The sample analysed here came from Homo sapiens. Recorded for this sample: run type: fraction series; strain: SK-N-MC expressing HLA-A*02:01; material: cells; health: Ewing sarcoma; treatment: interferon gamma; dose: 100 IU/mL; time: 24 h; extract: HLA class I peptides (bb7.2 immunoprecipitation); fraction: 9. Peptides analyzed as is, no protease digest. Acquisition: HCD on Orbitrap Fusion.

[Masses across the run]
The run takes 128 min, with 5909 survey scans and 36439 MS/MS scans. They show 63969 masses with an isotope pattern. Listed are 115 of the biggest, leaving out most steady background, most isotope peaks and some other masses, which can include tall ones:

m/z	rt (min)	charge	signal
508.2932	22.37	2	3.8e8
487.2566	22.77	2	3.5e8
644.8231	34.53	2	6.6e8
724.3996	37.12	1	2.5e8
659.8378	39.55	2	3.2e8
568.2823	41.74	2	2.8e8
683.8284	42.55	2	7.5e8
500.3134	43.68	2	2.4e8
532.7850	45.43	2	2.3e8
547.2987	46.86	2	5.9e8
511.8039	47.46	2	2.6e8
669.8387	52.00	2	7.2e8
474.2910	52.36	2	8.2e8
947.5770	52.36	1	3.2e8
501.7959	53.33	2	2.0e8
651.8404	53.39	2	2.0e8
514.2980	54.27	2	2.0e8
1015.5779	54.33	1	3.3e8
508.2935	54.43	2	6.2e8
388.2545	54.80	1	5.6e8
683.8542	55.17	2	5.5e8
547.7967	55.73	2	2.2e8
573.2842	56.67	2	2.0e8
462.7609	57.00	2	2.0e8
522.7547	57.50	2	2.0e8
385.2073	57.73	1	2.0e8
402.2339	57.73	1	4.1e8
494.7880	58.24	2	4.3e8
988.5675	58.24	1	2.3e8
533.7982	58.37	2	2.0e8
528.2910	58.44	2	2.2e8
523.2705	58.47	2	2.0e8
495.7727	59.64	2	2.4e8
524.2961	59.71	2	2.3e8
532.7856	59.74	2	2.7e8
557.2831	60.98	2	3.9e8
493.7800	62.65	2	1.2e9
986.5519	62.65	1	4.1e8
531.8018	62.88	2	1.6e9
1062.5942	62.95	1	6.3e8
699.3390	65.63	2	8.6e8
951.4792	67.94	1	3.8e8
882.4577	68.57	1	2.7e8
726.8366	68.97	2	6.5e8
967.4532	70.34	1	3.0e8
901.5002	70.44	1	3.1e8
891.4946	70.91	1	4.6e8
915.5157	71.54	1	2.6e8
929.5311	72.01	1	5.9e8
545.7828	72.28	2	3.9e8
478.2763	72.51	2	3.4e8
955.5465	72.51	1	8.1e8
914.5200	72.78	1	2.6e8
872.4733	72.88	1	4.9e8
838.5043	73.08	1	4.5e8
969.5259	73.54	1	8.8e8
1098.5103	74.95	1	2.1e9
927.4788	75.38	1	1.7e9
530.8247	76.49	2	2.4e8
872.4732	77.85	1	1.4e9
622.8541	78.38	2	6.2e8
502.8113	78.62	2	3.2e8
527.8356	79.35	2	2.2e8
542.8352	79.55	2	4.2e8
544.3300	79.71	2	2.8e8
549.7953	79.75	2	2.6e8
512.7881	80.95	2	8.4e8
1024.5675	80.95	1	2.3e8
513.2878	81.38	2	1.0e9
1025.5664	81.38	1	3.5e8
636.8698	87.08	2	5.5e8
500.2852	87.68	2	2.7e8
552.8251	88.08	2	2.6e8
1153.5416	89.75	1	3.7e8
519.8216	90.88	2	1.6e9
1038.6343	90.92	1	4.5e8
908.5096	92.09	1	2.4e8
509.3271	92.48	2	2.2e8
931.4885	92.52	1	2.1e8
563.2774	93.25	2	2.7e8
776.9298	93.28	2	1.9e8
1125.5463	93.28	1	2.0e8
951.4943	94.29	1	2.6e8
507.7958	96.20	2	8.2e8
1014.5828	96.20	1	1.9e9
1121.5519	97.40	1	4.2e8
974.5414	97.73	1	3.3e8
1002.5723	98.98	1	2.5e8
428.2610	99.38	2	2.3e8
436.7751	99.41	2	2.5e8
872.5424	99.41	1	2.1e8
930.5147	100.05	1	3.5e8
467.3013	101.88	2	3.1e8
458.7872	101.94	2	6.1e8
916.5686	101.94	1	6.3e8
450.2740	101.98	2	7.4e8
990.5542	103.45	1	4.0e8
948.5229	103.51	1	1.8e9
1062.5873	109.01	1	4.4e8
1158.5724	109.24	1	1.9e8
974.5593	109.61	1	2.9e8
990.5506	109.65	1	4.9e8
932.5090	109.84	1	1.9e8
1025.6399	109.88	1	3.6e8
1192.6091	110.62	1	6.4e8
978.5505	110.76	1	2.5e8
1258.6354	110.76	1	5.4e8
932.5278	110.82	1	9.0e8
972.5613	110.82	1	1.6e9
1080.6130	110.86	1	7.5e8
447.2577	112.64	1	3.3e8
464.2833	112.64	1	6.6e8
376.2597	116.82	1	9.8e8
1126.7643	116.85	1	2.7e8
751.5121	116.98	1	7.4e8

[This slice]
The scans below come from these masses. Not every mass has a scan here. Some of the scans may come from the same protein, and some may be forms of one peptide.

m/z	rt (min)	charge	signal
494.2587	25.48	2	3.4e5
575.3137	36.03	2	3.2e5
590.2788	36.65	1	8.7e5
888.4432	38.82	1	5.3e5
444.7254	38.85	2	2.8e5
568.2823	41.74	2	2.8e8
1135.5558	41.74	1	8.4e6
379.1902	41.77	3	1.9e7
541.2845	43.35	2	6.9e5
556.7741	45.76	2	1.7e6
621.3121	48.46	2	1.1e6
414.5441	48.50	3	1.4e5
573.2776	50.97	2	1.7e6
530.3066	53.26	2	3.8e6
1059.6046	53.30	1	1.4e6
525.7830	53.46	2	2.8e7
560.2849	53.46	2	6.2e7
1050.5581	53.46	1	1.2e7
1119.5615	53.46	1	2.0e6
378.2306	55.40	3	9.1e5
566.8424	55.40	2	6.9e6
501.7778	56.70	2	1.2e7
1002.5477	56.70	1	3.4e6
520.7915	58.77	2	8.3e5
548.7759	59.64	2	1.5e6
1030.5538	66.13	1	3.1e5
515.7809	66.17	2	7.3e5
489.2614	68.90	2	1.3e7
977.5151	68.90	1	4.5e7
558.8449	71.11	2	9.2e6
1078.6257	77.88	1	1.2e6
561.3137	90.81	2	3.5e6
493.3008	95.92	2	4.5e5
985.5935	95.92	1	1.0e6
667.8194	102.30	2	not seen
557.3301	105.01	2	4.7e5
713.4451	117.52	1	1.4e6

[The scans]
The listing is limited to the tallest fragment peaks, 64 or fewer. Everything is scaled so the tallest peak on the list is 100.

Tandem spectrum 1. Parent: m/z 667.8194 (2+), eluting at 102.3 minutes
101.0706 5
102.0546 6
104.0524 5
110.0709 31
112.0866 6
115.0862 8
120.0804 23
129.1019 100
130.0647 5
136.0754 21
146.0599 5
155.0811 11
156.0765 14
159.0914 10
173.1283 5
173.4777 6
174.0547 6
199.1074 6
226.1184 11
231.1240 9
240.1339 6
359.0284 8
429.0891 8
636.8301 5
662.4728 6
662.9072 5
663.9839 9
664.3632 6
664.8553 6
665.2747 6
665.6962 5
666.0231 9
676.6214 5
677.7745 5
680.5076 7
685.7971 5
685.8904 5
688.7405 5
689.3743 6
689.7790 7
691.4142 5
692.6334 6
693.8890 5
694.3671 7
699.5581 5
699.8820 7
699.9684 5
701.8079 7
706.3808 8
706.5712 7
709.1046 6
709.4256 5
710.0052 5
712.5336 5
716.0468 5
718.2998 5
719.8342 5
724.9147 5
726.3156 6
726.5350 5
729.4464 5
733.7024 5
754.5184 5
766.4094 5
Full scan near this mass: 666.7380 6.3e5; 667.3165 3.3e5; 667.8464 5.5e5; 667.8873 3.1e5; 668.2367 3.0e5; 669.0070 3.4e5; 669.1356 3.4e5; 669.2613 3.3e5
Potential peptides: unknown

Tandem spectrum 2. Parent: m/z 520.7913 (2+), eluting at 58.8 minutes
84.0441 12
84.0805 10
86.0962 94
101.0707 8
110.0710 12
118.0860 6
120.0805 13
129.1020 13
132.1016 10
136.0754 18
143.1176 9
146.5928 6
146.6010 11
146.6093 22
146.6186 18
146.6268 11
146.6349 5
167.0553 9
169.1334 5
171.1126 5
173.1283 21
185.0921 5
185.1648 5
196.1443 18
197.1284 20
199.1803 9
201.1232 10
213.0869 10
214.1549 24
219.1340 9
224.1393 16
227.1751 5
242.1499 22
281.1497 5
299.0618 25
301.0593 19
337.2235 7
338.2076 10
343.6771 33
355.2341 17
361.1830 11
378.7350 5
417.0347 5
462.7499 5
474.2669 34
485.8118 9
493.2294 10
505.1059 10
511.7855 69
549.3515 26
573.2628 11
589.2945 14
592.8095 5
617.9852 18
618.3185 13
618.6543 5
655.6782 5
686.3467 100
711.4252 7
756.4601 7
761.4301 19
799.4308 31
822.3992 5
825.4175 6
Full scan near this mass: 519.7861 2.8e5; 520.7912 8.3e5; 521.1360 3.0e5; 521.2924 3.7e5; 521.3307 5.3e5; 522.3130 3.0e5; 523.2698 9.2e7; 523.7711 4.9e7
Potential peptides:
- QLLPDGERL (0.99)
Explained peaks: y1 +L (132.10) | y4 +GER (474.27) | y5 +D (589.29) | y6 +P (686.35) | y6++ (343.68) | y7 +L (799.43) | b2 +QL (242.15) | b3 +L (355.23) | b2-H2O (224.14) | b3-H2O (337.22) | b3-NH3 (338.21) | a1 (101.07) | a2 (214.15) | prec-H2O++ (511.79) | int. PD-CO (185.09) | int. LL-CO (199.18) | int. PD (213.09) | int. LL (227.18) | E-H2O immonium (84.04) | L/I immonium (86.10)

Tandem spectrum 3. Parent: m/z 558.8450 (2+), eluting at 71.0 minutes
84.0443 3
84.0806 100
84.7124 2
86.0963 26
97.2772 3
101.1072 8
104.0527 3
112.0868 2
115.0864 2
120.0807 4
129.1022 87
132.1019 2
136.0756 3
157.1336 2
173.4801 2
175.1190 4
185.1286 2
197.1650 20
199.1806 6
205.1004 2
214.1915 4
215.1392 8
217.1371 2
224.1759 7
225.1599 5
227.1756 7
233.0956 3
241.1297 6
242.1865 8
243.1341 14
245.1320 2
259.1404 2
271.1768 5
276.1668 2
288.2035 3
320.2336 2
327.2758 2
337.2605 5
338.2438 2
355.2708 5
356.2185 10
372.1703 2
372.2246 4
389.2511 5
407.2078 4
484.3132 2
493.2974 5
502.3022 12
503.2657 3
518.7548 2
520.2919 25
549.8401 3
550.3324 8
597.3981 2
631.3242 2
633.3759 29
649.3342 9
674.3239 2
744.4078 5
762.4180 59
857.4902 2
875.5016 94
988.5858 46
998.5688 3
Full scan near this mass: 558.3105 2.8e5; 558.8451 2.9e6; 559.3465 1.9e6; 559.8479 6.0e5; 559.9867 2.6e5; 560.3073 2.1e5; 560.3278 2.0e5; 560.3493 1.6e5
Potential peptides:
- KLLEIMTRI (0.99)
Explained peaks: y1 +I (132.10) | y2 +R (288.20) | y3 +T (389.25) | y4 +M (520.29) | y5 +I (633.38) | y6 +E (762.42) | y7 +L (875.50) | y8 +L (988.59) | b2 +KL (242.19) | b3 +L (355.27) | b4 +E (484.31) | b5 +I (597.40) | b8++ +MTR (493.30) | y2-NH3 (271.18) | y3-NH3 (372.22) | y4-NH3 (503.27) | y6-H2O (744.41) | y7-H2O (857.49) | b2-H2O (224.18) | b2-NH3 (225.16) | b3-H2O (337.26) | b3-NH3 (338.24) | a1 (101.11) | a2 (214.19) | a3 (327.28) | prec-H2O++ (549.84) | prec-NH3++ (550.33) | int. LL-CO (199.18) | int. MT-CO (205.10) | int. LE-CO (215.14) | int. IM-CO (217.14) | int. LL (227.18) | int. MT (233.10) | int. LE (243.13) | int. IM (245.13) | int. LLE (356.22) | E-H2O immonium (84.04) | K-NH3 immonium (84.08) | L/I immonium (86.10) | M immonium (104.05) | R-NH3 immonium (112.09)

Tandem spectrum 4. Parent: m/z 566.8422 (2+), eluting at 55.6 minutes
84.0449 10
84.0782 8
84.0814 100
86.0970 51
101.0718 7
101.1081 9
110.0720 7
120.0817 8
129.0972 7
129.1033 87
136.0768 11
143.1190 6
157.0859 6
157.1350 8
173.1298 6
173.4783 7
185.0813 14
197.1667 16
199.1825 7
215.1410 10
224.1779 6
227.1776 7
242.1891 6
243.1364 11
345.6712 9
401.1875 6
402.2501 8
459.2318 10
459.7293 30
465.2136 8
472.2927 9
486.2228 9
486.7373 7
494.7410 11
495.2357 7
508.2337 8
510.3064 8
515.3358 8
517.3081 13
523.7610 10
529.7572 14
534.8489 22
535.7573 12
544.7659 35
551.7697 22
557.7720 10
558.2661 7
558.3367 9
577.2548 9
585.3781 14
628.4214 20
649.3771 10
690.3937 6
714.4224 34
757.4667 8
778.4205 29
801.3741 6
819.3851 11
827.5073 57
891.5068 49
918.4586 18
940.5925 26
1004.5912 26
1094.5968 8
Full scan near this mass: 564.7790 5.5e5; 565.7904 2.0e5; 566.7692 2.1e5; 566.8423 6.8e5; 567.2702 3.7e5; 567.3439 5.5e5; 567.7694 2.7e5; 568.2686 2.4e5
Relative to scan 3, the neutral mass is about 15.99 Da heavier. Recurring here: scan 3's b2. Shifted by that mass: that scan's y5 to 649.38, y6 to 778.42, y7 to 891.51, y8 to 1004.59.
Potential peptides:
- KLLEIM(ox)TRI (0.99)
Explained peaks: y5 (649.38) | y6 +E (778.42) | y7 +L (891.51) | y8 +L (1004.59) | b2 +KL (242.19) | y4-CH4SO (472.29) | y5-CH4SO (585.38) | y6-CH4SO (714.42) | y7-CH4SO (827.51) | y8-CH4SO (940.59) | b2-H2O (224.18) | a1 (101.11) | prec-CH4SO++ (534.85) | prec-NH3++ (558.34) | E-H2O immonium (84.04) | K-NH3 immonium (84.08) | L/I immonium (86.10)

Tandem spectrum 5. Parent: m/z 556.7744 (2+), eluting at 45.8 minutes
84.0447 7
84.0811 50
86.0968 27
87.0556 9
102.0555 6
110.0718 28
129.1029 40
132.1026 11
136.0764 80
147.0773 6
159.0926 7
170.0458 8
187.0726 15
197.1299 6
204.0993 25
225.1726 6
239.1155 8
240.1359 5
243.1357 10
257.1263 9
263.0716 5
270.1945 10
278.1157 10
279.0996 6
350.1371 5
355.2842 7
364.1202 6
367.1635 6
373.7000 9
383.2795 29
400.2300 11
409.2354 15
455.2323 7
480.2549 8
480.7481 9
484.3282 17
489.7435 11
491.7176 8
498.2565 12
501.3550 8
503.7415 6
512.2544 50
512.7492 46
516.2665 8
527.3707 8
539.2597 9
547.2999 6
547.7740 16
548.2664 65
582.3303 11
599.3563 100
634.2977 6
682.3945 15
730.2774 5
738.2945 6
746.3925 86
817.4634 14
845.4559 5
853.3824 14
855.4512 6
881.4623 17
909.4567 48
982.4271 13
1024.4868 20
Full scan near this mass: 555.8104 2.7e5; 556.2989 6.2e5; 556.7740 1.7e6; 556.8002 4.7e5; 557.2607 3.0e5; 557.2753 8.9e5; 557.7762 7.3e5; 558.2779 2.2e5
Potential peptides:
- RLLTDM(ox)YNA (0.99)
Explained peaks: y2 +NA (204.10) | y3 +Y (367.16) | y6 +TDM(ox) (730.28) | b2 +RL (270.19) | b3 +L (383.28) | b4 +T (484.33) | b5 +D (599.36) | b6 +M(ox) (746.39) | b6++ (373.70) | b7 +Y (909.46) | b7++ (455.23) | b8++ +N (512.25) | y2-NH3 (187.07) | y3-NH3 (350.14) | b5-NH3 (582.33) | b6-CH4SO (682.39) | b7-CH4SO (845.46) | b8-NH3++ (503.74) | a3 (355.28) | a7 (881.46) | prec-H2O++ (547.77) | prec-NH3++ (548.27) | int. DM(ox) (263.07) | int. YN (278.12) | int. TDM(ox) (364.12) | L/I immonium (86.10) | N immonium (87.06) | Y immonium (136.08)

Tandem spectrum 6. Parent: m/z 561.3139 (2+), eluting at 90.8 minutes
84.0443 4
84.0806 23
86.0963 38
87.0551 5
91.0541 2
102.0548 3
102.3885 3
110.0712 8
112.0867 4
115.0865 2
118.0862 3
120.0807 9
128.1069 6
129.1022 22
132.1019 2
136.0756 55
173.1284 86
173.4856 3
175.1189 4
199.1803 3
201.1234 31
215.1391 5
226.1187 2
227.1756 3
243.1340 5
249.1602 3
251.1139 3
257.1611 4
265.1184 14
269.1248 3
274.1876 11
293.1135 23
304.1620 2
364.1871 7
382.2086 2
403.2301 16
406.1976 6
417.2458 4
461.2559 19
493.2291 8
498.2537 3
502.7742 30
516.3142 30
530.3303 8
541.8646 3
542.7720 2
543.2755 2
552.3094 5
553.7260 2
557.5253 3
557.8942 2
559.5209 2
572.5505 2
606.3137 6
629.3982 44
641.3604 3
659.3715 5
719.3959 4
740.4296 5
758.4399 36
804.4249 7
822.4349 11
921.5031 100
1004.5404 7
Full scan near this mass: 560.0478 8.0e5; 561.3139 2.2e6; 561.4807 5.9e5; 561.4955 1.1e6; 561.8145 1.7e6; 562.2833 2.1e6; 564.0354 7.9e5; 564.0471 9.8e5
Potential peptides:
- SIYELLERV (0.99)
Explained peaks: y1 +V (118.09) | y2 +R (274.19) | y3 +E (403.23) | y4 +L (516.31) | y5 +L (629.40) | y6 +E (758.44) | y7 +Y (921.50) | y7++ (461.26) | b2 +SI (201.12) | b3 +Y (364.19) | b4 +E (493.23) | b5 +L (606.31) | b6 +L (719.40) | b8 +ER (1004.54) | b8++ (502.77) | y2-NH3 (257.16) | y6-H2O (740.43) | a2 (173.13) | prec-H2O++ (552.31) | int. LL-CO (199.18) | int. EL-CO (215.14) | int. LL (227.18) | int. EL (243.13) | int. YE-CO (265.12) | int. YE (293.11) | int. IYE (406.20) | E-H2O immonium (84.04) | L/I immonium (86.10) | E immonium (102.05) | R-NH3 immonium (112.09) | Y immonium (136.08)

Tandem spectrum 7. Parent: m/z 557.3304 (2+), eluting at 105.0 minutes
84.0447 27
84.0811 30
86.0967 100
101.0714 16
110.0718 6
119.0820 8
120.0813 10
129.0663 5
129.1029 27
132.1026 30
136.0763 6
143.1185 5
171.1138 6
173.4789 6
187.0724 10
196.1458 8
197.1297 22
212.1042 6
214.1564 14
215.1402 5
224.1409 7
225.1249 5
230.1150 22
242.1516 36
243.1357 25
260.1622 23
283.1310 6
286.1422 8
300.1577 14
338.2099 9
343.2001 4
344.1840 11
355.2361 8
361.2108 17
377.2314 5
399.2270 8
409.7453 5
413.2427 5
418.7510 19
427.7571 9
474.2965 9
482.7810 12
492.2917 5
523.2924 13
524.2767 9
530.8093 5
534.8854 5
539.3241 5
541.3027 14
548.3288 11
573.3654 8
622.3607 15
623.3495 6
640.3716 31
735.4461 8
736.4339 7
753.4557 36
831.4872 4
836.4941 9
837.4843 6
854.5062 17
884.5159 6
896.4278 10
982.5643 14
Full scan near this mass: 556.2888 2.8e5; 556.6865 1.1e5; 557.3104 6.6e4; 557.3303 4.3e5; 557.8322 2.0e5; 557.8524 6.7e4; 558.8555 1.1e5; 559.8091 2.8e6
Potential peptides:
- QLLGEVLTQL (0.99)
Explained peaks: y1 +L (132.10) | y2 +Q (260.16) | y3 +T (361.21) | y4 +L (474.30) | y5 +V (573.37) | b2 +QL (242.15) | b3 +L (355.24) | b5 +GE (541.30) | b6 +V (640.37) | b7 +L (753.46) | b8 +T (854.51) | b9 +Q (982.56) | y2-NH3 (243.14) | y3-H2O (343.20) | y3-NH3 (344.18) | b2-H2O (224.14) | b2-NH3 (225.12) | b3-NH3 (338.21) | b5-H2O (523.29) | b5-NH3 (524.28) | b6-H2O (622.36) | b6-NH3 (623.35) | b7-H2O (735.45) | b7-NH3 (736.43) | b8-H2O (836.49) | b8-NH3 (837.48) | a1 (101.07) | a2 (214.16) | prec-H2O++ (548.33) | int. LG-CO (143.12) | int. LG (171.11) | int. GE (187.07) | int. LT-H2O (197.13) | int. TQ-H2O (212.10) | int. LT (215.14) | int. TQ (230.12) | int. GEV (286.14) | int. LGE (300.16) | int. LGEV (399.23) | int. LLGE (413.24) | E-H2O immonium (84.04) | L/I immonium (86.10)

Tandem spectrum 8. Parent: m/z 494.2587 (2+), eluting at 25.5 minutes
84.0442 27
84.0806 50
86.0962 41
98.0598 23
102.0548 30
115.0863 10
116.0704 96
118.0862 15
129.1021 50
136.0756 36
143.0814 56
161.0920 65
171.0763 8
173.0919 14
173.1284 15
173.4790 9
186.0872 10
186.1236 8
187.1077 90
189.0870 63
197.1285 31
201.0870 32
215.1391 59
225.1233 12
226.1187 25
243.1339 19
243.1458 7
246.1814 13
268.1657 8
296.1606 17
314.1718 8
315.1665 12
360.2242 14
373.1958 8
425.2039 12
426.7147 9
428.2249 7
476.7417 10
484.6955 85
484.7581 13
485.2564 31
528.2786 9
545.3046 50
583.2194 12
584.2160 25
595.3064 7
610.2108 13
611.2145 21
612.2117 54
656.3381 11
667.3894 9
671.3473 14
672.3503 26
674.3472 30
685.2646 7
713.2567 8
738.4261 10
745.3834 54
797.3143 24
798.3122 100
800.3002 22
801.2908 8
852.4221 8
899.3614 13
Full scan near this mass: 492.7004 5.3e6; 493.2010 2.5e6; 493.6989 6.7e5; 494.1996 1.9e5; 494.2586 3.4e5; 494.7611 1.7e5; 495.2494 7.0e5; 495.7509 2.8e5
Potential peptides:
- ELAEGQNKV (0.98)
Explained peaks: y1 +V (118.09) | y2 +K (246.18) | y3 +N (360.22) | y5 +GQ (545.30) | y6 +E (674.35) | y7 +A (745.38) | y7++ (373.20) | b2 +EL (243.13) | b3 +A (314.17) | y5-NH3 (528.28) | y6-H2O (656.34) | b2-H2O (225.12) | b3-H2O (296.16) | b4-H2O (425.20) | b8-H2O (852.42) | b8-H2O++ (426.71) | a1 (102.05) | a2 (215.14) | prec-H2O++ (485.26) | int. GQNK (428.22) | E-H2O immonium (84.04) | K-NH3 immonium (84.08) | L/I immonium (86.10)

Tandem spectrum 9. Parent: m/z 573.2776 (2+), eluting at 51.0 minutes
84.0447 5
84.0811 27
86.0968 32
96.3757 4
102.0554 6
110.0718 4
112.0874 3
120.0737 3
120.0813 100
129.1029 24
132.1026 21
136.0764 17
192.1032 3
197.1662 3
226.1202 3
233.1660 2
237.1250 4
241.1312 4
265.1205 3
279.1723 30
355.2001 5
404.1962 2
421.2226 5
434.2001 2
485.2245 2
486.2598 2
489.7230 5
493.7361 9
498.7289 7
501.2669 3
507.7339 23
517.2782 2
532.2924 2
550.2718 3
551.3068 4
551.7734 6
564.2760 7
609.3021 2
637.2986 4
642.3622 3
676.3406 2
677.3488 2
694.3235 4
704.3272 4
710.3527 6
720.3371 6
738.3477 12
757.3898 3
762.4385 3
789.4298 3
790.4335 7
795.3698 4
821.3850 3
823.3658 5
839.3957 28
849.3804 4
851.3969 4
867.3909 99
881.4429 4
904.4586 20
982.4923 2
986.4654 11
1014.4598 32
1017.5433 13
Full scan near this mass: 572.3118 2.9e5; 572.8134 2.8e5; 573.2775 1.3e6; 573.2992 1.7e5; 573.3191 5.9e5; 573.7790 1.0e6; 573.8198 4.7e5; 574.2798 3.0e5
Potential peptides:
- YTRESTEFL (0.99)
Explained peaks: y1 +L (132.10) | y2 +F (279.17) | y7 (881.44) | y8 +T (982.49) | b2 +YT (265.12) | b3 +R (421.22) | b4 +E (550.27) | b5 +S (637.30) | b6 +T (738.35) | b7 +E (867.39) | b7++ (434.20) | b8 +F (1014.46) | b8++ (507.73) | b3-NH3 (404.20) | b6-H2O (720.34) | b7-H2O (849.38) | b8-H2O++ (498.73) | a2 (237.13) | a5 (609.30) | a6 (710.35) | a7 (839.40) | a8 (986.47) | prec-H2O++ (564.28) | E-H2O immonium (84.04) | L/I immonium (86.10) | E immonium (102.06) | R-NH3 immonium (112.09) | F immonium (120.08) | Y immonium (136.08)
Likely co-fragmented peptide: KLFDRPQEL (2+, m/z 573.32): y4 (486.26) | y5 (642.36) | y6 (757.39) | y7 (904.46) | y8 (1017.54)

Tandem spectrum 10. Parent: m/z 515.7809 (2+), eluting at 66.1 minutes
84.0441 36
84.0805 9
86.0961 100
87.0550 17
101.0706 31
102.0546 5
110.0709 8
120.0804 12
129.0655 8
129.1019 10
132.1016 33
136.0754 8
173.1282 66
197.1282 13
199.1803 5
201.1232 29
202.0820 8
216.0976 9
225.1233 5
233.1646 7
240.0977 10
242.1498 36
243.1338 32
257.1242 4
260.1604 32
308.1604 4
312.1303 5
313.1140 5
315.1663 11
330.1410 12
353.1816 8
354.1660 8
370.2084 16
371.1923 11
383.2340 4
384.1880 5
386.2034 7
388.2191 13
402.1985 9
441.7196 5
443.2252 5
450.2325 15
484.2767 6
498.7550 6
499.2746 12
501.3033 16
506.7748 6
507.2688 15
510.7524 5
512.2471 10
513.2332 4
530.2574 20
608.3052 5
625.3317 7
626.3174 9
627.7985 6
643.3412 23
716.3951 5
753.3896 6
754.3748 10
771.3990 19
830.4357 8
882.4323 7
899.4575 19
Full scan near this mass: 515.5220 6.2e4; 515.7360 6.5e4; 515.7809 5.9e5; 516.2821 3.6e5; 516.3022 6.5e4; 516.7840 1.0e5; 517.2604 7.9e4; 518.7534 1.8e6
Potential peptides:
- SLNSQLQQL (0.99)
Explained peaks: y1 +L (132.10) | y2 +Q (260.16) | y3 +Q (388.22) | y4 +L (501.30) | y6 +SQ (716.40) | y7 +N (830.44) | b2 +SL (201.12) | b3 +N (315.17) | b4 +S (402.20) | b5 +Q (530.26) | b6 +L (643.34) | b7 +Q (771.40) | b8 +Q (899.46) | y2-H2O (242.15) | y2-NH3 (243.13) | y3-H2O (370.21) | y3-NH3 (371.19) | y4-NH3 (484.28) | b4-H2O (384.19) | b5-H2O (512.25) | b5-NH3 (513.23) | b6-H2O (625.33) | b6-NH3 (626.32) | b7-H2O (753.39) | b7-NH3 (754.37) | b8-NH3 (882.43) | a2 (173.13) | prec-H2O++ (506.77) | prec-NH3++ (507.27) | int. NS (202.08) | int. SQ (216.10) | int. QQ (257.12) | int. NSQ-H2O (312.13) | int. NSQ (330.14) | int. LNSQ (443.23) | Q-NH3 immonium (84.04) | L/I immonium (86.10) | N immonium (87.06) | Q immonium (101.07)

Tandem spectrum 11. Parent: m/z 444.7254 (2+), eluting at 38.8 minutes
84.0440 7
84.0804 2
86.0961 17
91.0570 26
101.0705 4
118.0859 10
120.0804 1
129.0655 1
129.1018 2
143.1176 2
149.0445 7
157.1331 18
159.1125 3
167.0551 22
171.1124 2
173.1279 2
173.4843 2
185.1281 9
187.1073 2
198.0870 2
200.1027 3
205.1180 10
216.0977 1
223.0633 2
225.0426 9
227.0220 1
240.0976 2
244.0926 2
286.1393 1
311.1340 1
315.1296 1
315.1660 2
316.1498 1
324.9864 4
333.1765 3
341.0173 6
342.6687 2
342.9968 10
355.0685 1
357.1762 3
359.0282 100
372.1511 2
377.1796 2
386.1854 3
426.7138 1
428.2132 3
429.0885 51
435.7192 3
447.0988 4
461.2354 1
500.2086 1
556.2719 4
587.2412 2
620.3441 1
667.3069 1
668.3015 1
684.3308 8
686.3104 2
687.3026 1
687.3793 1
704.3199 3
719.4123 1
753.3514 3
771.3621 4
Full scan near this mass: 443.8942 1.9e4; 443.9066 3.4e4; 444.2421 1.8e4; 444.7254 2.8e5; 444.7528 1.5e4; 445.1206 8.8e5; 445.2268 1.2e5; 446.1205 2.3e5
Potential peptides:
- ALGDAQQSV (0.99)
Explained peaks: y1 +V (118.09) | y2 +S (205.12) | y3 +Q (333.18) | y4 +Q (461.24) | y7 +GDA (704.32) | b2 +AL (185.13) | b4 +GD (357.18) | b5 +A (428.21) | b6 +Q (556.27) | b7 +Q (684.33) | b8 +S (771.36) | y2-H2O (187.11) | y3-H2O (315.17) | y3-NH3 (316.15) | y7-H2O (686.31) | b7-NH3 (667.31) | b8-H2O (753.35) | a2 (157.13) | prec-H2O++ (435.72) | int. GDA (244.09) | int. LGD (286.14) | int. DAQ (315.13) | int. GDAQ (372.15) | Q-NH3 immonium (84.04) | L/I immonium (86.10) | Q immonium (101.07)

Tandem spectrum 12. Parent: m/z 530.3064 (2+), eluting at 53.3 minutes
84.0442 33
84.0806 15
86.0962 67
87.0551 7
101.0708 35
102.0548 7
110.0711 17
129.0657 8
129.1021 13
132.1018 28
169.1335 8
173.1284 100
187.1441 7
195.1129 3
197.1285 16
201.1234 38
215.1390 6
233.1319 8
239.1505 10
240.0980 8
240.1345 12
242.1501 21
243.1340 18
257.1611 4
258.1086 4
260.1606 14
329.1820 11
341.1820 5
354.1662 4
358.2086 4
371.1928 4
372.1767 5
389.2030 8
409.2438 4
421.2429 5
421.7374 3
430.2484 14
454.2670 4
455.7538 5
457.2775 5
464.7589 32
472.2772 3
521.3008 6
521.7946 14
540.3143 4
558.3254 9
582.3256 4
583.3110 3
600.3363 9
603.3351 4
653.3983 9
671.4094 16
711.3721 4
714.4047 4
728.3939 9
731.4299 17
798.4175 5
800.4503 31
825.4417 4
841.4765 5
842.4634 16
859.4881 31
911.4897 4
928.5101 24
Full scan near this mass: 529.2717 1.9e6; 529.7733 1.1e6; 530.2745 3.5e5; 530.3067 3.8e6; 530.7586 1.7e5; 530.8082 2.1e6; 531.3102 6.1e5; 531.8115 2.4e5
Potential peptides:
- SLQKTIEQI (0.99)
Explained peaks: y1 +I (132.10) | y2 +Q (260.16) | y3 +E (389.20) | y5 +TI (603.34) | y6 +K (731.43) | y7 +Q (859.49) | y7++ (430.25) | b2 +SL (201.12) | b3 +Q (329.18) | b4 +K (457.28) | b5 +T (558.33) | b6 +I (671.41) | b7 +E (800.45) | b8 +Q (928.51) | b8++ (464.76) | y2-H2O (242.15) | y2-NH3 (243.13) | y3-H2O (371.19) | y3-NH3 (372.18) | y6-NH3 (714.40) | y7-H2O (841.48) | y7-NH3 (842.46) | y7-H2O++ (421.24) | y7-NH3++ (421.74) | b5-H2O (540.31) | b6-H2O (653.40) | b8-NH3 (911.49) | b8-H2O++ (455.75) | a2 (173.13) | prec-H2O++ (521.30) | prec-NH3++ (521.79) | int. TI-CO (187.14) | int. TI-H2O (197.13) | int. TI (215.14) | int. EQ-H2O (240.10) | int. QK (257.16) | int. EQ (258.11) | int. QKT (358.21) | int. KTIE (472.28) | E-H2O immonium (84.04) | K-NH3 immonium (84.08) | L/I immonium (86.10) | Q immonium (101.07) | E immonium (102.05)

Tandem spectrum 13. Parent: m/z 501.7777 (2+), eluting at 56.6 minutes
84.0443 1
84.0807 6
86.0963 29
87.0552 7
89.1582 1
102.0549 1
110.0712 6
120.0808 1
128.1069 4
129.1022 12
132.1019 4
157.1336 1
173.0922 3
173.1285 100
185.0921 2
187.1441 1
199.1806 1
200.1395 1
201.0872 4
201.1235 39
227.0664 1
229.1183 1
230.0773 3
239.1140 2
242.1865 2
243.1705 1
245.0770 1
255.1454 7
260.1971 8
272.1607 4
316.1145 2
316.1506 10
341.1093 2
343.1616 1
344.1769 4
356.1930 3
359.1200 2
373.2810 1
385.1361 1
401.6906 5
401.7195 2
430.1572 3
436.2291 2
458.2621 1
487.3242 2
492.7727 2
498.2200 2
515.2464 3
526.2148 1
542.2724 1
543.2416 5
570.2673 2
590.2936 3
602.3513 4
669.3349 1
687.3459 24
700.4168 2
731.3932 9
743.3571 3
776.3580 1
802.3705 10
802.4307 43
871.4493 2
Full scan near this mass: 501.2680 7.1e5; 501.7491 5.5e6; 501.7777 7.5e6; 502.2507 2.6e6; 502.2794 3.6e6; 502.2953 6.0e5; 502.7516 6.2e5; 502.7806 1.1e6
Potential peptides:
- SLAEDNLKL (0.99)
Explained peaks: y1 +L (132.10) | y2 +K (260.20) | y3 +L (373.28) | y4 +N (487.32) | y5 +D (602.35) | y6 +E (731.39) | y7 +A (802.43) | y7++ (401.72) | y8++ +L (458.26) | b2 +SL (201.12) | b3 +A (272.16) | b7 (743.36) | b8 +K (871.45) | b8++ (436.23) | y2-H2O (242.19) | y2-NH3 (243.17) | b5-H2O (498.22) | a2 (173.13) | prec-H2O++ (492.77) | int. AE-CO (173.09) | int. AE (201.09) | int. ED-H2O (227.07) | int. DN (230.08) | int. ED (245.08) | int. AED (316.11) | int. EDN-H2O (341.11) | int. DNL (343.16) | int. EDN (359.12) | int. AEDN (430.16) | E-H2O immonium (84.04) | K-NH3 immonium (84.08) | L/I immonium (86.10) | N immonium (87.06) | E immonium (102.05)

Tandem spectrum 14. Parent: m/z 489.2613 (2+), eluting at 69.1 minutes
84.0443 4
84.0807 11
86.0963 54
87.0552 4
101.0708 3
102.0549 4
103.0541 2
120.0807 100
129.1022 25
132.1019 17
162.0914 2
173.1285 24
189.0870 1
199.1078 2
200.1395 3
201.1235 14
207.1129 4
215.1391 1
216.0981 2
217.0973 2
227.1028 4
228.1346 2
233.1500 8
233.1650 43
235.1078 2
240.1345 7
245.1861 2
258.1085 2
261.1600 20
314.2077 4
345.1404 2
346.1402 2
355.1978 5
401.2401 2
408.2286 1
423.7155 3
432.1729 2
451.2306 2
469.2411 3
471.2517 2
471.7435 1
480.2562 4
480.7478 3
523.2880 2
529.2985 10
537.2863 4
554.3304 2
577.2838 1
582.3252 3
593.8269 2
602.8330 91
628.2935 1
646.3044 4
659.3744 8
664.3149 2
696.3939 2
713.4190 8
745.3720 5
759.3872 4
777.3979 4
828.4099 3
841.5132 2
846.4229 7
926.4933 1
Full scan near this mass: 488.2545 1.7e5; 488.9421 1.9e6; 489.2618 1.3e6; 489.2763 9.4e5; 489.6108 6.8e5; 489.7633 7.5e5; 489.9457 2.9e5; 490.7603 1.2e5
Potential peptides:
- SLLSSQETL (0.98)
Explained peaks: y1 +L (132.10) | y2 +T (233.15) | y5 +SQE (577.28) | y6 +S (664.31) | y7 +L (777.40) | b2 +SL (201.12) | b3 +L (314.21) | b4 +S (401.24) | b7 +SQE (745.37) | b8 +T (846.42) | y2-H2O (215.14) | y6-H2O (646.30) | y7-H2O (759.39) | b8-H2O (828.41) | a2 (173.13) | prec-H2O++ (480.26) | prec-NH3++ (480.75) | int. SQE (345.14) | int. SSQE (432.17) | E-H2O immonium (84.04) | L/I immonium (86.10) | Q immonium (101.07) | E immonium (102.05)

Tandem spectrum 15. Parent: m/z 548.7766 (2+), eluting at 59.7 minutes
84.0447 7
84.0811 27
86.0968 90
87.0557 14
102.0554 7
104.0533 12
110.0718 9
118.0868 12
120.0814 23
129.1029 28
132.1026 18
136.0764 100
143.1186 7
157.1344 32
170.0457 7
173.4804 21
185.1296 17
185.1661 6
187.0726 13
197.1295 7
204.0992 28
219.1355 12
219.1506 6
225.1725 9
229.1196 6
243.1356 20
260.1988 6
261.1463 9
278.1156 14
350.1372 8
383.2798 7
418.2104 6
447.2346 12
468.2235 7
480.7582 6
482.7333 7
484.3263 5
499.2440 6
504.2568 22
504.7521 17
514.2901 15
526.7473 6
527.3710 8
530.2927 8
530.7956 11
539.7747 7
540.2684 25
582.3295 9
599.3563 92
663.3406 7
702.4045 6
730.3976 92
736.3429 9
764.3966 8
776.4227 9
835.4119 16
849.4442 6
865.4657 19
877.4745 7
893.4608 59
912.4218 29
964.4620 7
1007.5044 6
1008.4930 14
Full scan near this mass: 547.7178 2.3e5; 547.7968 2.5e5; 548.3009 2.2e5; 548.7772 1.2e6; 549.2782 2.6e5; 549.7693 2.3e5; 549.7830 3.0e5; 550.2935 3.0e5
Against scan 5, this peptide measures about 16.00 Da lighter. Shared peaks include scan 5's b3, b4, b5 and y2. Shifted by that mass, divided by the ion's charge: that scan's b6 to 730.40, b7 to 893.46, b7++ to 447.23, b8++ to 504.26.
Potential peptides:
- RLLTDMYNA (0.99)
Explained peaks: y2 +NA (204.10) | b3 +RLL (383.28) | b4 +T (484.33) | b5 +D (599.36) | b6 +M (730.40) | b7 +Y (893.46) | b7++ (447.23) | b8 +N (1007.50) | b8++ (504.26) | y2-NH3 (187.07) | y3-NH3 (350.14) | b5-NH3 (582.33) | a6 (702.40) | a7 (865.47) | prec-H2O++ (539.77) | prec-NH3++ (540.27) | int. YN (278.12) | L/I immonium (86.10) | N immonium (87.06) | M immonium (104.05) | Y immonium (136.08)

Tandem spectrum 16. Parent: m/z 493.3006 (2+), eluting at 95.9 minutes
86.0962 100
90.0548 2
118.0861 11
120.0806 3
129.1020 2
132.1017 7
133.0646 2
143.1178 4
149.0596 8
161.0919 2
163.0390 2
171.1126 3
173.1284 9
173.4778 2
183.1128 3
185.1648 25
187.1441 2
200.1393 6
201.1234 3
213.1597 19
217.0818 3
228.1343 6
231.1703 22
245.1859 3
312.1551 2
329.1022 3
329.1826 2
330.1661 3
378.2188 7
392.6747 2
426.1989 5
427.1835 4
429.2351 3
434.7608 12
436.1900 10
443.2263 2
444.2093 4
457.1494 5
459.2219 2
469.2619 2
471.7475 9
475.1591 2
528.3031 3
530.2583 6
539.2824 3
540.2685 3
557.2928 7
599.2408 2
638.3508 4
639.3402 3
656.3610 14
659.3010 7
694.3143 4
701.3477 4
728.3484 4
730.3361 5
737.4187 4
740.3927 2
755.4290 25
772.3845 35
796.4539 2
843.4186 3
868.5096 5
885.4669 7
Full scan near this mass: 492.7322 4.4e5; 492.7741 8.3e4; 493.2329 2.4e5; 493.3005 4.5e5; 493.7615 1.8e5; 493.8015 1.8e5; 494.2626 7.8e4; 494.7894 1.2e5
Potential peptides:
- QVTDIVVLV (0.99)
Explained peaks: y1 +V (118.09) | y2 +L (231.17) | b2 +QV (228.13) | b3 +T (329.18) | b4 +D (444.21) | b5 +I (557.29) | b6 +V (656.36) | b7 +V (755.43) | b8 +L (868.51) | y2-H2O (213.16) | b3-NH3 (312.16) | b4-H2O (426.20) | b4-NH3 (427.18) | b5-H2O (539.28) | b5-NH3 (540.27) | b6-H2O (638.35) | b6-NH3 (639.34) | b7-H2O (737.42) | a2 (200.14) | int. VT-CO (173.13) | int. VT-H2O (183.11) | int. VT (201.12) | int. TD (217.08) | int. TDI (330.17) | int. VTDI (429.24) | L/I immonium (86.10)

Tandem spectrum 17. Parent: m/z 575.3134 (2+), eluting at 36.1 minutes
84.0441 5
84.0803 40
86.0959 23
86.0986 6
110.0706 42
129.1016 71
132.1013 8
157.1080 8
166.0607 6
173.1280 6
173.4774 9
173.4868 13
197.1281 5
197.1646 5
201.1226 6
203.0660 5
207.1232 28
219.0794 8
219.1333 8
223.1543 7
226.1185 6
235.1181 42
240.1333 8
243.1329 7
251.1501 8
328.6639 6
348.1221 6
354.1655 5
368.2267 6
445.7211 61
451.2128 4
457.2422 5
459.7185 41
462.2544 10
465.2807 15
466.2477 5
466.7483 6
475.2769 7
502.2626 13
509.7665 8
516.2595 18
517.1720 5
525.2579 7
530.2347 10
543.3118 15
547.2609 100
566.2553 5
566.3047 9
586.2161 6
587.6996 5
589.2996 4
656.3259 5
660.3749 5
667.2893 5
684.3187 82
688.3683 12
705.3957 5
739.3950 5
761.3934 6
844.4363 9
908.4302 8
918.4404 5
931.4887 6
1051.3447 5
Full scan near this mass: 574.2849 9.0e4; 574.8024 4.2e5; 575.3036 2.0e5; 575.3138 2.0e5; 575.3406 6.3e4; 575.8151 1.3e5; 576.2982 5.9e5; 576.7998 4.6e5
Potential peptides: unassigned

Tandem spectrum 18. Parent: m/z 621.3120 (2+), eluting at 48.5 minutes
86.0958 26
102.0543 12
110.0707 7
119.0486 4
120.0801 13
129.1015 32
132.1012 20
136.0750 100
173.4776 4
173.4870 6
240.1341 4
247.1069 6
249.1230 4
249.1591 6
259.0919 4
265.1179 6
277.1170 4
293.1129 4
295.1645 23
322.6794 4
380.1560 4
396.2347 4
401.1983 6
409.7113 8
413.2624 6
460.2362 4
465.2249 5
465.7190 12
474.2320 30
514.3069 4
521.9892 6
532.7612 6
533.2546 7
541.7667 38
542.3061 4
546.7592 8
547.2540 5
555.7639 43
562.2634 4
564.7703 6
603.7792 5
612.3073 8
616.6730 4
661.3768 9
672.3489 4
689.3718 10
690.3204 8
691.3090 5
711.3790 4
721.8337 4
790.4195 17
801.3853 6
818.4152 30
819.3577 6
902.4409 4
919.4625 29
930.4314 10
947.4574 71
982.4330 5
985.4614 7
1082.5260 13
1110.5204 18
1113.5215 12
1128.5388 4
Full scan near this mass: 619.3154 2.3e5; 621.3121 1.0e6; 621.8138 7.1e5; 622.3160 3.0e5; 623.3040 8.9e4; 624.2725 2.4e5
Potential peptides:
- KQREFEEYI (0.99)
Explained peaks: y1 +I (132.10) | y2 +Y (295.16) | y7 (985.46) | y8 +Q (1113.52) | b3 +KQR (413.26) | b4 +E (542.31) | b5 +F (689.37) | b6 +E (818.42) | b6++ (409.71) | b7 +E (947.46) | b7++ (474.23) | b8 +Y (1110.52) | b8++ (555.76) | b2-NH3 (240.13) | b3-NH3 (396.23) | b5-NH3 (672.35) | b6-NH3 (801.39) | b6-NH3++ (401.20) | b7-NH3 (930.43) | b7-H2O++ (465.22) | b7-NH3++ (465.72) | b8-H2O++ (546.76) | b8-NH3++ (547.25) | a4 (514.31) | a5 (661.38) | a6 (790.42) | a7 (919.46) | a8 (1082.53) | prec-H2O++ (612.31) | int. EF-CO (249.12) | int. EE (259.09) | int. EY-CO (265.12) | int. EF (277.12) | int. EY (293.11) | int. REFE (562.26) | L/I immonium (86.10) | E immonium (102.05) | F immonium (120.08) | Y immonium (136.08)

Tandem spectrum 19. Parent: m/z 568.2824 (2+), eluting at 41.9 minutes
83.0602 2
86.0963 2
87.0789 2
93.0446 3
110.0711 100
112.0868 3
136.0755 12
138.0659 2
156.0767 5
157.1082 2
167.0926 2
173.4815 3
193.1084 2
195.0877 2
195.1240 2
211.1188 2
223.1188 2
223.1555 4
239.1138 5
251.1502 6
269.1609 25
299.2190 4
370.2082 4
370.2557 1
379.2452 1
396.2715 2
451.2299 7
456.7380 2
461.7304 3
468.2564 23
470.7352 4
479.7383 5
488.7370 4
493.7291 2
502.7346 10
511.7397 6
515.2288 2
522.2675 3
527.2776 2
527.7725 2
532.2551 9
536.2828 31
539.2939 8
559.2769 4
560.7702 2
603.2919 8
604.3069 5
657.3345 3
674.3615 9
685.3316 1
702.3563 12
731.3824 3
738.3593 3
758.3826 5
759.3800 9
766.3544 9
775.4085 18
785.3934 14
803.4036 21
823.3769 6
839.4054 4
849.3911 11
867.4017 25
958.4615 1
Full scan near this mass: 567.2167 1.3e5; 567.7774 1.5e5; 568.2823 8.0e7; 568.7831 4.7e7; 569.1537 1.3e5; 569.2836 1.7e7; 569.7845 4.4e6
Potential peptides:
- RM(ox)IDAYTHL (0.99)
Explained peaks: y2 +HL (269.16) | y3 +T (370.21) | y5 +AY (604.31) | b4 (532.26) | b5 +A (603.29) | b6 +Y (766.35) | b7 +T (867.40) | b8++ +H (502.73) | y2-H2O (251.15) | b4-CH4SO (468.26) | b4-NH3 (515.23) | b5-CH4SO (539.29) | b6-CH4SO (702.36) | b7-CH4SO (803.40) | b7-H2O (849.39) | b8-H2O++ (493.73) | a6 (738.36) | a7 (839.41) | prec-CH4SO++ (536.28) | prec-H2O++ (559.28) | int. TH-CO (211.12) | int. TH (239.11) | L/I immonium (86.10) | H immonium (110.07) | R-NH3 immonium (112.09) | Y immonium (136.08)

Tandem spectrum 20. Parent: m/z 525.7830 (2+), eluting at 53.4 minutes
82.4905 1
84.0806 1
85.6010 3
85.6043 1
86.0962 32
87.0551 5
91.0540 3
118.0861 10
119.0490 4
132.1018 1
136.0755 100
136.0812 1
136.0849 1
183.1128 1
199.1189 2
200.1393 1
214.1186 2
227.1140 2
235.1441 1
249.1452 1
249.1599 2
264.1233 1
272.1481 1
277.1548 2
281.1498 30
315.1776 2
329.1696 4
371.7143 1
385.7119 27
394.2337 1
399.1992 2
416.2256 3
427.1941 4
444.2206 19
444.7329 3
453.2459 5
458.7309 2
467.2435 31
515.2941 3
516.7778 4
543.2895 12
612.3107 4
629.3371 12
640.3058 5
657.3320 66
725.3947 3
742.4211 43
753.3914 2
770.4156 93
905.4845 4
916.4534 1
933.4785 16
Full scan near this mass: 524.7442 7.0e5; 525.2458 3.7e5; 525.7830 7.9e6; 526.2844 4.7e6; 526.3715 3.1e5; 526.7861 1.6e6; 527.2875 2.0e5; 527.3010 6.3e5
Potential peptides:
- RSAEVNLYV (0.99)
Explained peaks: y1 +V (118.09) | y2 +Y (281.15) | y3 +L (394.23) | b3 +RSA (315.18) | b4 +E (444.22) | b5 +V (543.29) | b5++ (272.15) | b6 +N (657.33) | b6++ (329.17) | b7 +L (770.42) | b7++ (385.71) | b8 +Y (933.48) | b8++ (467.24) | b2-NH3 (227.11) | b4-NH3 (427.19) | b6-NH3 (640.31) | b7-NH3 (753.39) | b8-NH3 (916.45) | b8-NH3++ (458.73) | a4 (416.23) | a5 (515.29) | a6 (629.34) | a7 (742.42) | a8 (905.48) | prec-H2O++ (516.78) | int. VN (214.12) | int. LY-CO (249.16) | int. LY (277.15) | L/I immonium (86.10) | N immonium (87.06) | Y immonium (136.08)

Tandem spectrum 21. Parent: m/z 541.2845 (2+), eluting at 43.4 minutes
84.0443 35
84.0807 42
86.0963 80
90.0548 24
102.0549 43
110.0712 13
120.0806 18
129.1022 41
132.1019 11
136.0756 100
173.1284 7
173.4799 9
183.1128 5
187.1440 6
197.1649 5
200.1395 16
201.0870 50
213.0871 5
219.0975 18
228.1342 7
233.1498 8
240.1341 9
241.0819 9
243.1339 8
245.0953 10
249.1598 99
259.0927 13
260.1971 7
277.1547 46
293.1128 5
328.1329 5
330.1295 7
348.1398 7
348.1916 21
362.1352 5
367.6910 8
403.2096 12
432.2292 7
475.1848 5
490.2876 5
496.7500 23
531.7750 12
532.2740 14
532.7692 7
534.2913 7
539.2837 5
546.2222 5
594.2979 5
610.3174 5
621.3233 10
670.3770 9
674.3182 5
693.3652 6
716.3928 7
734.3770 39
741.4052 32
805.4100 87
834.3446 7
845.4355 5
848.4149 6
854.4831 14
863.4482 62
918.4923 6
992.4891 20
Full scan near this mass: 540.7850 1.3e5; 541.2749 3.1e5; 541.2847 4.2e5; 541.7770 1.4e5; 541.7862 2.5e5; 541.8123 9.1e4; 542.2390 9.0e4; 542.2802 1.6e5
Potential peptides:
- YIAPM(ox)TEKL (0.99)
Explained peaks: y1 +L (132.10) | y2 +K (260.20) | y4 +TE (490.29) | y6 +PM(ox) (734.38) | y6++ (367.69) | y7 +A (805.41) | y7++ (403.21) | y8 +I (918.49) | b2 +YI (277.15) | b3 +A (348.19) | y6-CH4SO (670.38) | a2 (249.16) | prec-H2O++ (532.27) | prec-NH3++ (532.77) | int. PM(ox) (245.10) | int. PM(ox)TE (475.18) | E-H2O immonium (84.04) | K-NH3 immonium (84.08) | L/I immonium (86.10) | E immonium (102.05) | Y immonium (136.08)

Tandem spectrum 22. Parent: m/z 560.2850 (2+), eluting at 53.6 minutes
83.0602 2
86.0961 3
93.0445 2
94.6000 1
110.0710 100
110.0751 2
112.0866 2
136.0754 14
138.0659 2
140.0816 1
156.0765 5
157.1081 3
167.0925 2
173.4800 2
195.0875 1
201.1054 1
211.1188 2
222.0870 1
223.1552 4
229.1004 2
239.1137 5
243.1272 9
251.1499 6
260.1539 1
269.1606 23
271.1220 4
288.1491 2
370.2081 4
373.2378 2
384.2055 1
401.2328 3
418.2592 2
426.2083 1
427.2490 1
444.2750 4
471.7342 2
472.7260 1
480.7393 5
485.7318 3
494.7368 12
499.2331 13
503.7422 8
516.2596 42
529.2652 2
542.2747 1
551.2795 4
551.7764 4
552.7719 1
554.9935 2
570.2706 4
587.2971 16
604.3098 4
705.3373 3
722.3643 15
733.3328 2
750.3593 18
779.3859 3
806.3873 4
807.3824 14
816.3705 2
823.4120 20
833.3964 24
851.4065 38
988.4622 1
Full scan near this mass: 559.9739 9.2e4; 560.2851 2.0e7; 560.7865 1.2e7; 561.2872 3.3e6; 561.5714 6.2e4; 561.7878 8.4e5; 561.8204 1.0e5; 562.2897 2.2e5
Relative to scan 19, this peptide measures about 15.99 Da lighter. Recurring here: that scan's y2, y3 and y5. Moved by the same mass, divided by the ion's charge: scan 19's b4 to 516.26, b5 to 587.30, b6 to 750.36, b7 to 851.41, b8++ to 494.74.
Potential peptides:
- RMIDAYTHL (0.99)
Explained peaks: y2 +HL (269.16) | y3 +T (370.21) | y5 +AY (604.31) | b2 +RM (288.15) | b3 +I (401.23) | b4 +D (516.26) | b5 +A (587.30) | b6 +Y (750.36) | b7 +T (851.41) | b7++ (426.21) | b8 +H (988.46) | b8++ (494.74) | y2-H2O (251.15) | b2-NH3 (271.12) | b3-NH3 (384.21) | b4-NH3 (499.23) | b5-NH3 (570.27) | b6-NH3 (733.33) | b7-H2O (833.40) | b8-H2O++ (485.73) | a2 (260.15) | a3 (373.24) | a6 (722.36) | a7 (823.41) | prec-H2O++ (551.28) | prec-NH3++ (551.78) | int. TH-CO (211.12) | int. TH (239.11) | L/I immonium (86.10) | H immonium (110.07) | R-NH3 immonium (112.09) | Y immonium (136.08)

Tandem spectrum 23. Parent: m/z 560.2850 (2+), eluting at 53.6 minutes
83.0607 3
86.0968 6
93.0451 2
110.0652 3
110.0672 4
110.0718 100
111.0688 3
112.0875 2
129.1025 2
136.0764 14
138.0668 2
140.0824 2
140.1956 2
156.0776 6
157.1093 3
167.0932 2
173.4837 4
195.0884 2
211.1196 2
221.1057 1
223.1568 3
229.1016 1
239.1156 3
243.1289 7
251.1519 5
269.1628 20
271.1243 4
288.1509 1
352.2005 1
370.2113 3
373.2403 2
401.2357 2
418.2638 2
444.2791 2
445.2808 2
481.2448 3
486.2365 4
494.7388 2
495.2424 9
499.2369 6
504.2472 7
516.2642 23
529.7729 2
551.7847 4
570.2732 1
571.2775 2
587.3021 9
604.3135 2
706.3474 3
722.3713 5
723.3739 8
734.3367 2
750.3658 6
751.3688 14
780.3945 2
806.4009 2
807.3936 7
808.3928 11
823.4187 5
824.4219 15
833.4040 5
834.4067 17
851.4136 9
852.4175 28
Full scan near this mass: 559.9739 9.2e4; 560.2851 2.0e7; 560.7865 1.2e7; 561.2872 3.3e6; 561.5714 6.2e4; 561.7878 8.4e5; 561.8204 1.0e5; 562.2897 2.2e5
Same precursor as scan 22 and at about the same time. Recurring here: that scan's b4, b5, b6, b7, b8++, y2, y3 and y5.
Potential peptides:
- RMIDAYTHL (0.99)
Explained peaks: y2 +HL (269.16) | y3 +T (370.21) | y5 +AY (604.31) | b2 +RM (288.15) | b3 +I (401.24) | b4 +D (516.26) | b5 +A (587.30) | b6 +Y (750.37) | b7 +T (851.41) | b8++ +H (494.74) | y2-H2O (251.15) | y3-H2O (352.20) | b2-NH3 (271.12) | b4-NH3 (499.24) | b5-NH3 (570.27) | b7-H2O (833.40) | a3 (373.24) | a6 (722.37) | a7 (823.42) | int. TH-CO (211.12) | int. TH-H2O (221.11) | int. TH (239.12) | L/I immonium (86.10) | H immonium (110.07) | R-NH3 immonium (112.09) | Y immonium (136.08)

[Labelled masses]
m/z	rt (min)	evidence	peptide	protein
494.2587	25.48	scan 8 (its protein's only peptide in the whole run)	ELAEGQNKV	ALPK2 (rests on one peptide)
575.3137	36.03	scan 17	no label	-
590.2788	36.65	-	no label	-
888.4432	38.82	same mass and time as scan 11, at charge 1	ALGDAQQSV	DNAJC7
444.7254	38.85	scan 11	ALGDAQQSV	DNAJC7
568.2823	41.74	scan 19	RM(ox)IDAYTHL	IFIH1
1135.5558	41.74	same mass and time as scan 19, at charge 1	RM(ox)IDAYTHL	IFIH1
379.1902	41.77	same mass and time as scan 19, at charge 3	RM(ox)IDAYTHL	IFIH1
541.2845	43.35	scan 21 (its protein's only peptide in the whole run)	YIAPM(ox)TEKL	PLOD1 (rests on one peptide)
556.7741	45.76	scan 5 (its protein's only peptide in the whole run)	RLLTDM(ox)YNA	TRUB2 (rests on one peptide)
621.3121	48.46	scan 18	KQREFEEYI	TCERG1
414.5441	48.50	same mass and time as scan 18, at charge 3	KQREFEEYI	TCERG1
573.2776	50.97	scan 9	YTRESTEFL	CUL1
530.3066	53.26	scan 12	SLQKTIEQI	TRIP11
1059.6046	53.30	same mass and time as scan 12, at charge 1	SLQKTIEQI	TRIP11
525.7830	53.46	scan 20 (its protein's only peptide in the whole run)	RSAEVNLYV	SPG21 (rests on one peptide)
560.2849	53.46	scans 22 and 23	RMIDAYTHL	IFIH1
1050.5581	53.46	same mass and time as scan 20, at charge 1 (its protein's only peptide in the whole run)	RSAEVNLYV	SPG21 (rests on one peptide)
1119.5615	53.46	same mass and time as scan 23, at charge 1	RMIDAYTHL	IFIH1
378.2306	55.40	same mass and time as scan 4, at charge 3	KLLEIM(ox)TRI	IFIH1
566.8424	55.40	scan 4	KLLEIM(ox)TRI	IFIH1
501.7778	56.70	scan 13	SLAEDNLKL	TRIP11
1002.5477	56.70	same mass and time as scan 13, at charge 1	SLAEDNLKL	TRIP11
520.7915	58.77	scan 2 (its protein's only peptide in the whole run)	QLLPDGERL	MIDEAS (rests on one peptide)
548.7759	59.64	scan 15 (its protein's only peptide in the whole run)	RLLTDMYNA	TRUB2 (rests on one peptide)
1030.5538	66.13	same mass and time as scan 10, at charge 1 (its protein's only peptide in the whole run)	SLNSQLQQL	POU6F2 (rests on one peptide)
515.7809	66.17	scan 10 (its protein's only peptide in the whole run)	SLNSQLQQL	POU6F2 (rests on one peptide)
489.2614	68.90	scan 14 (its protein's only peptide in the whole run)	SLLSSQETL	TBC1D4 (rests on one peptide)
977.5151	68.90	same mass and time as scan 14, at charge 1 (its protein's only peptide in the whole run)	SLLSSQETL	TBC1D4 (rests on one peptide)
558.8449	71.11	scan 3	KLLEIMTRI	IFIH1
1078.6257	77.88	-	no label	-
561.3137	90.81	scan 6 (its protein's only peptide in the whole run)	SIYELLERV	AGAP1 (rests on one peptide)
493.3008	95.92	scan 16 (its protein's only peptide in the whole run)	QVTDIVVLV	MTIF2 (rests on one peptide)
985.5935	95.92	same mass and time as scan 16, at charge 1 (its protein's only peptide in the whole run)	QVTDIVVLV	MTIF2 (rests on one peptide)
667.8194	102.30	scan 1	no label	-
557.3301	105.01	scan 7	QLLGEVLTQL	CUL1
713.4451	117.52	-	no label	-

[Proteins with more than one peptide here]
- Scans 3, 4, 19, 22 and 23: 2 peptides of Interferon-induced helicase C domain-containing protein 1 (IFIH1, Q9BYX4). These scans cover residues 553-561 and 618-626 of its 1025 residues.
- Scans 7 and 9: 2 peptides of Cullin-1 (CUL1, Q13616). These scans cover residues 244-252 and 729-738 of its 776 residues.
- Scans 12 and 13: 2 peptides of Thyroid receptor-interacting protein 11 (TRIP11, Q15643). These scans cover residues 412-420 and 967-975 of its 1979 residues.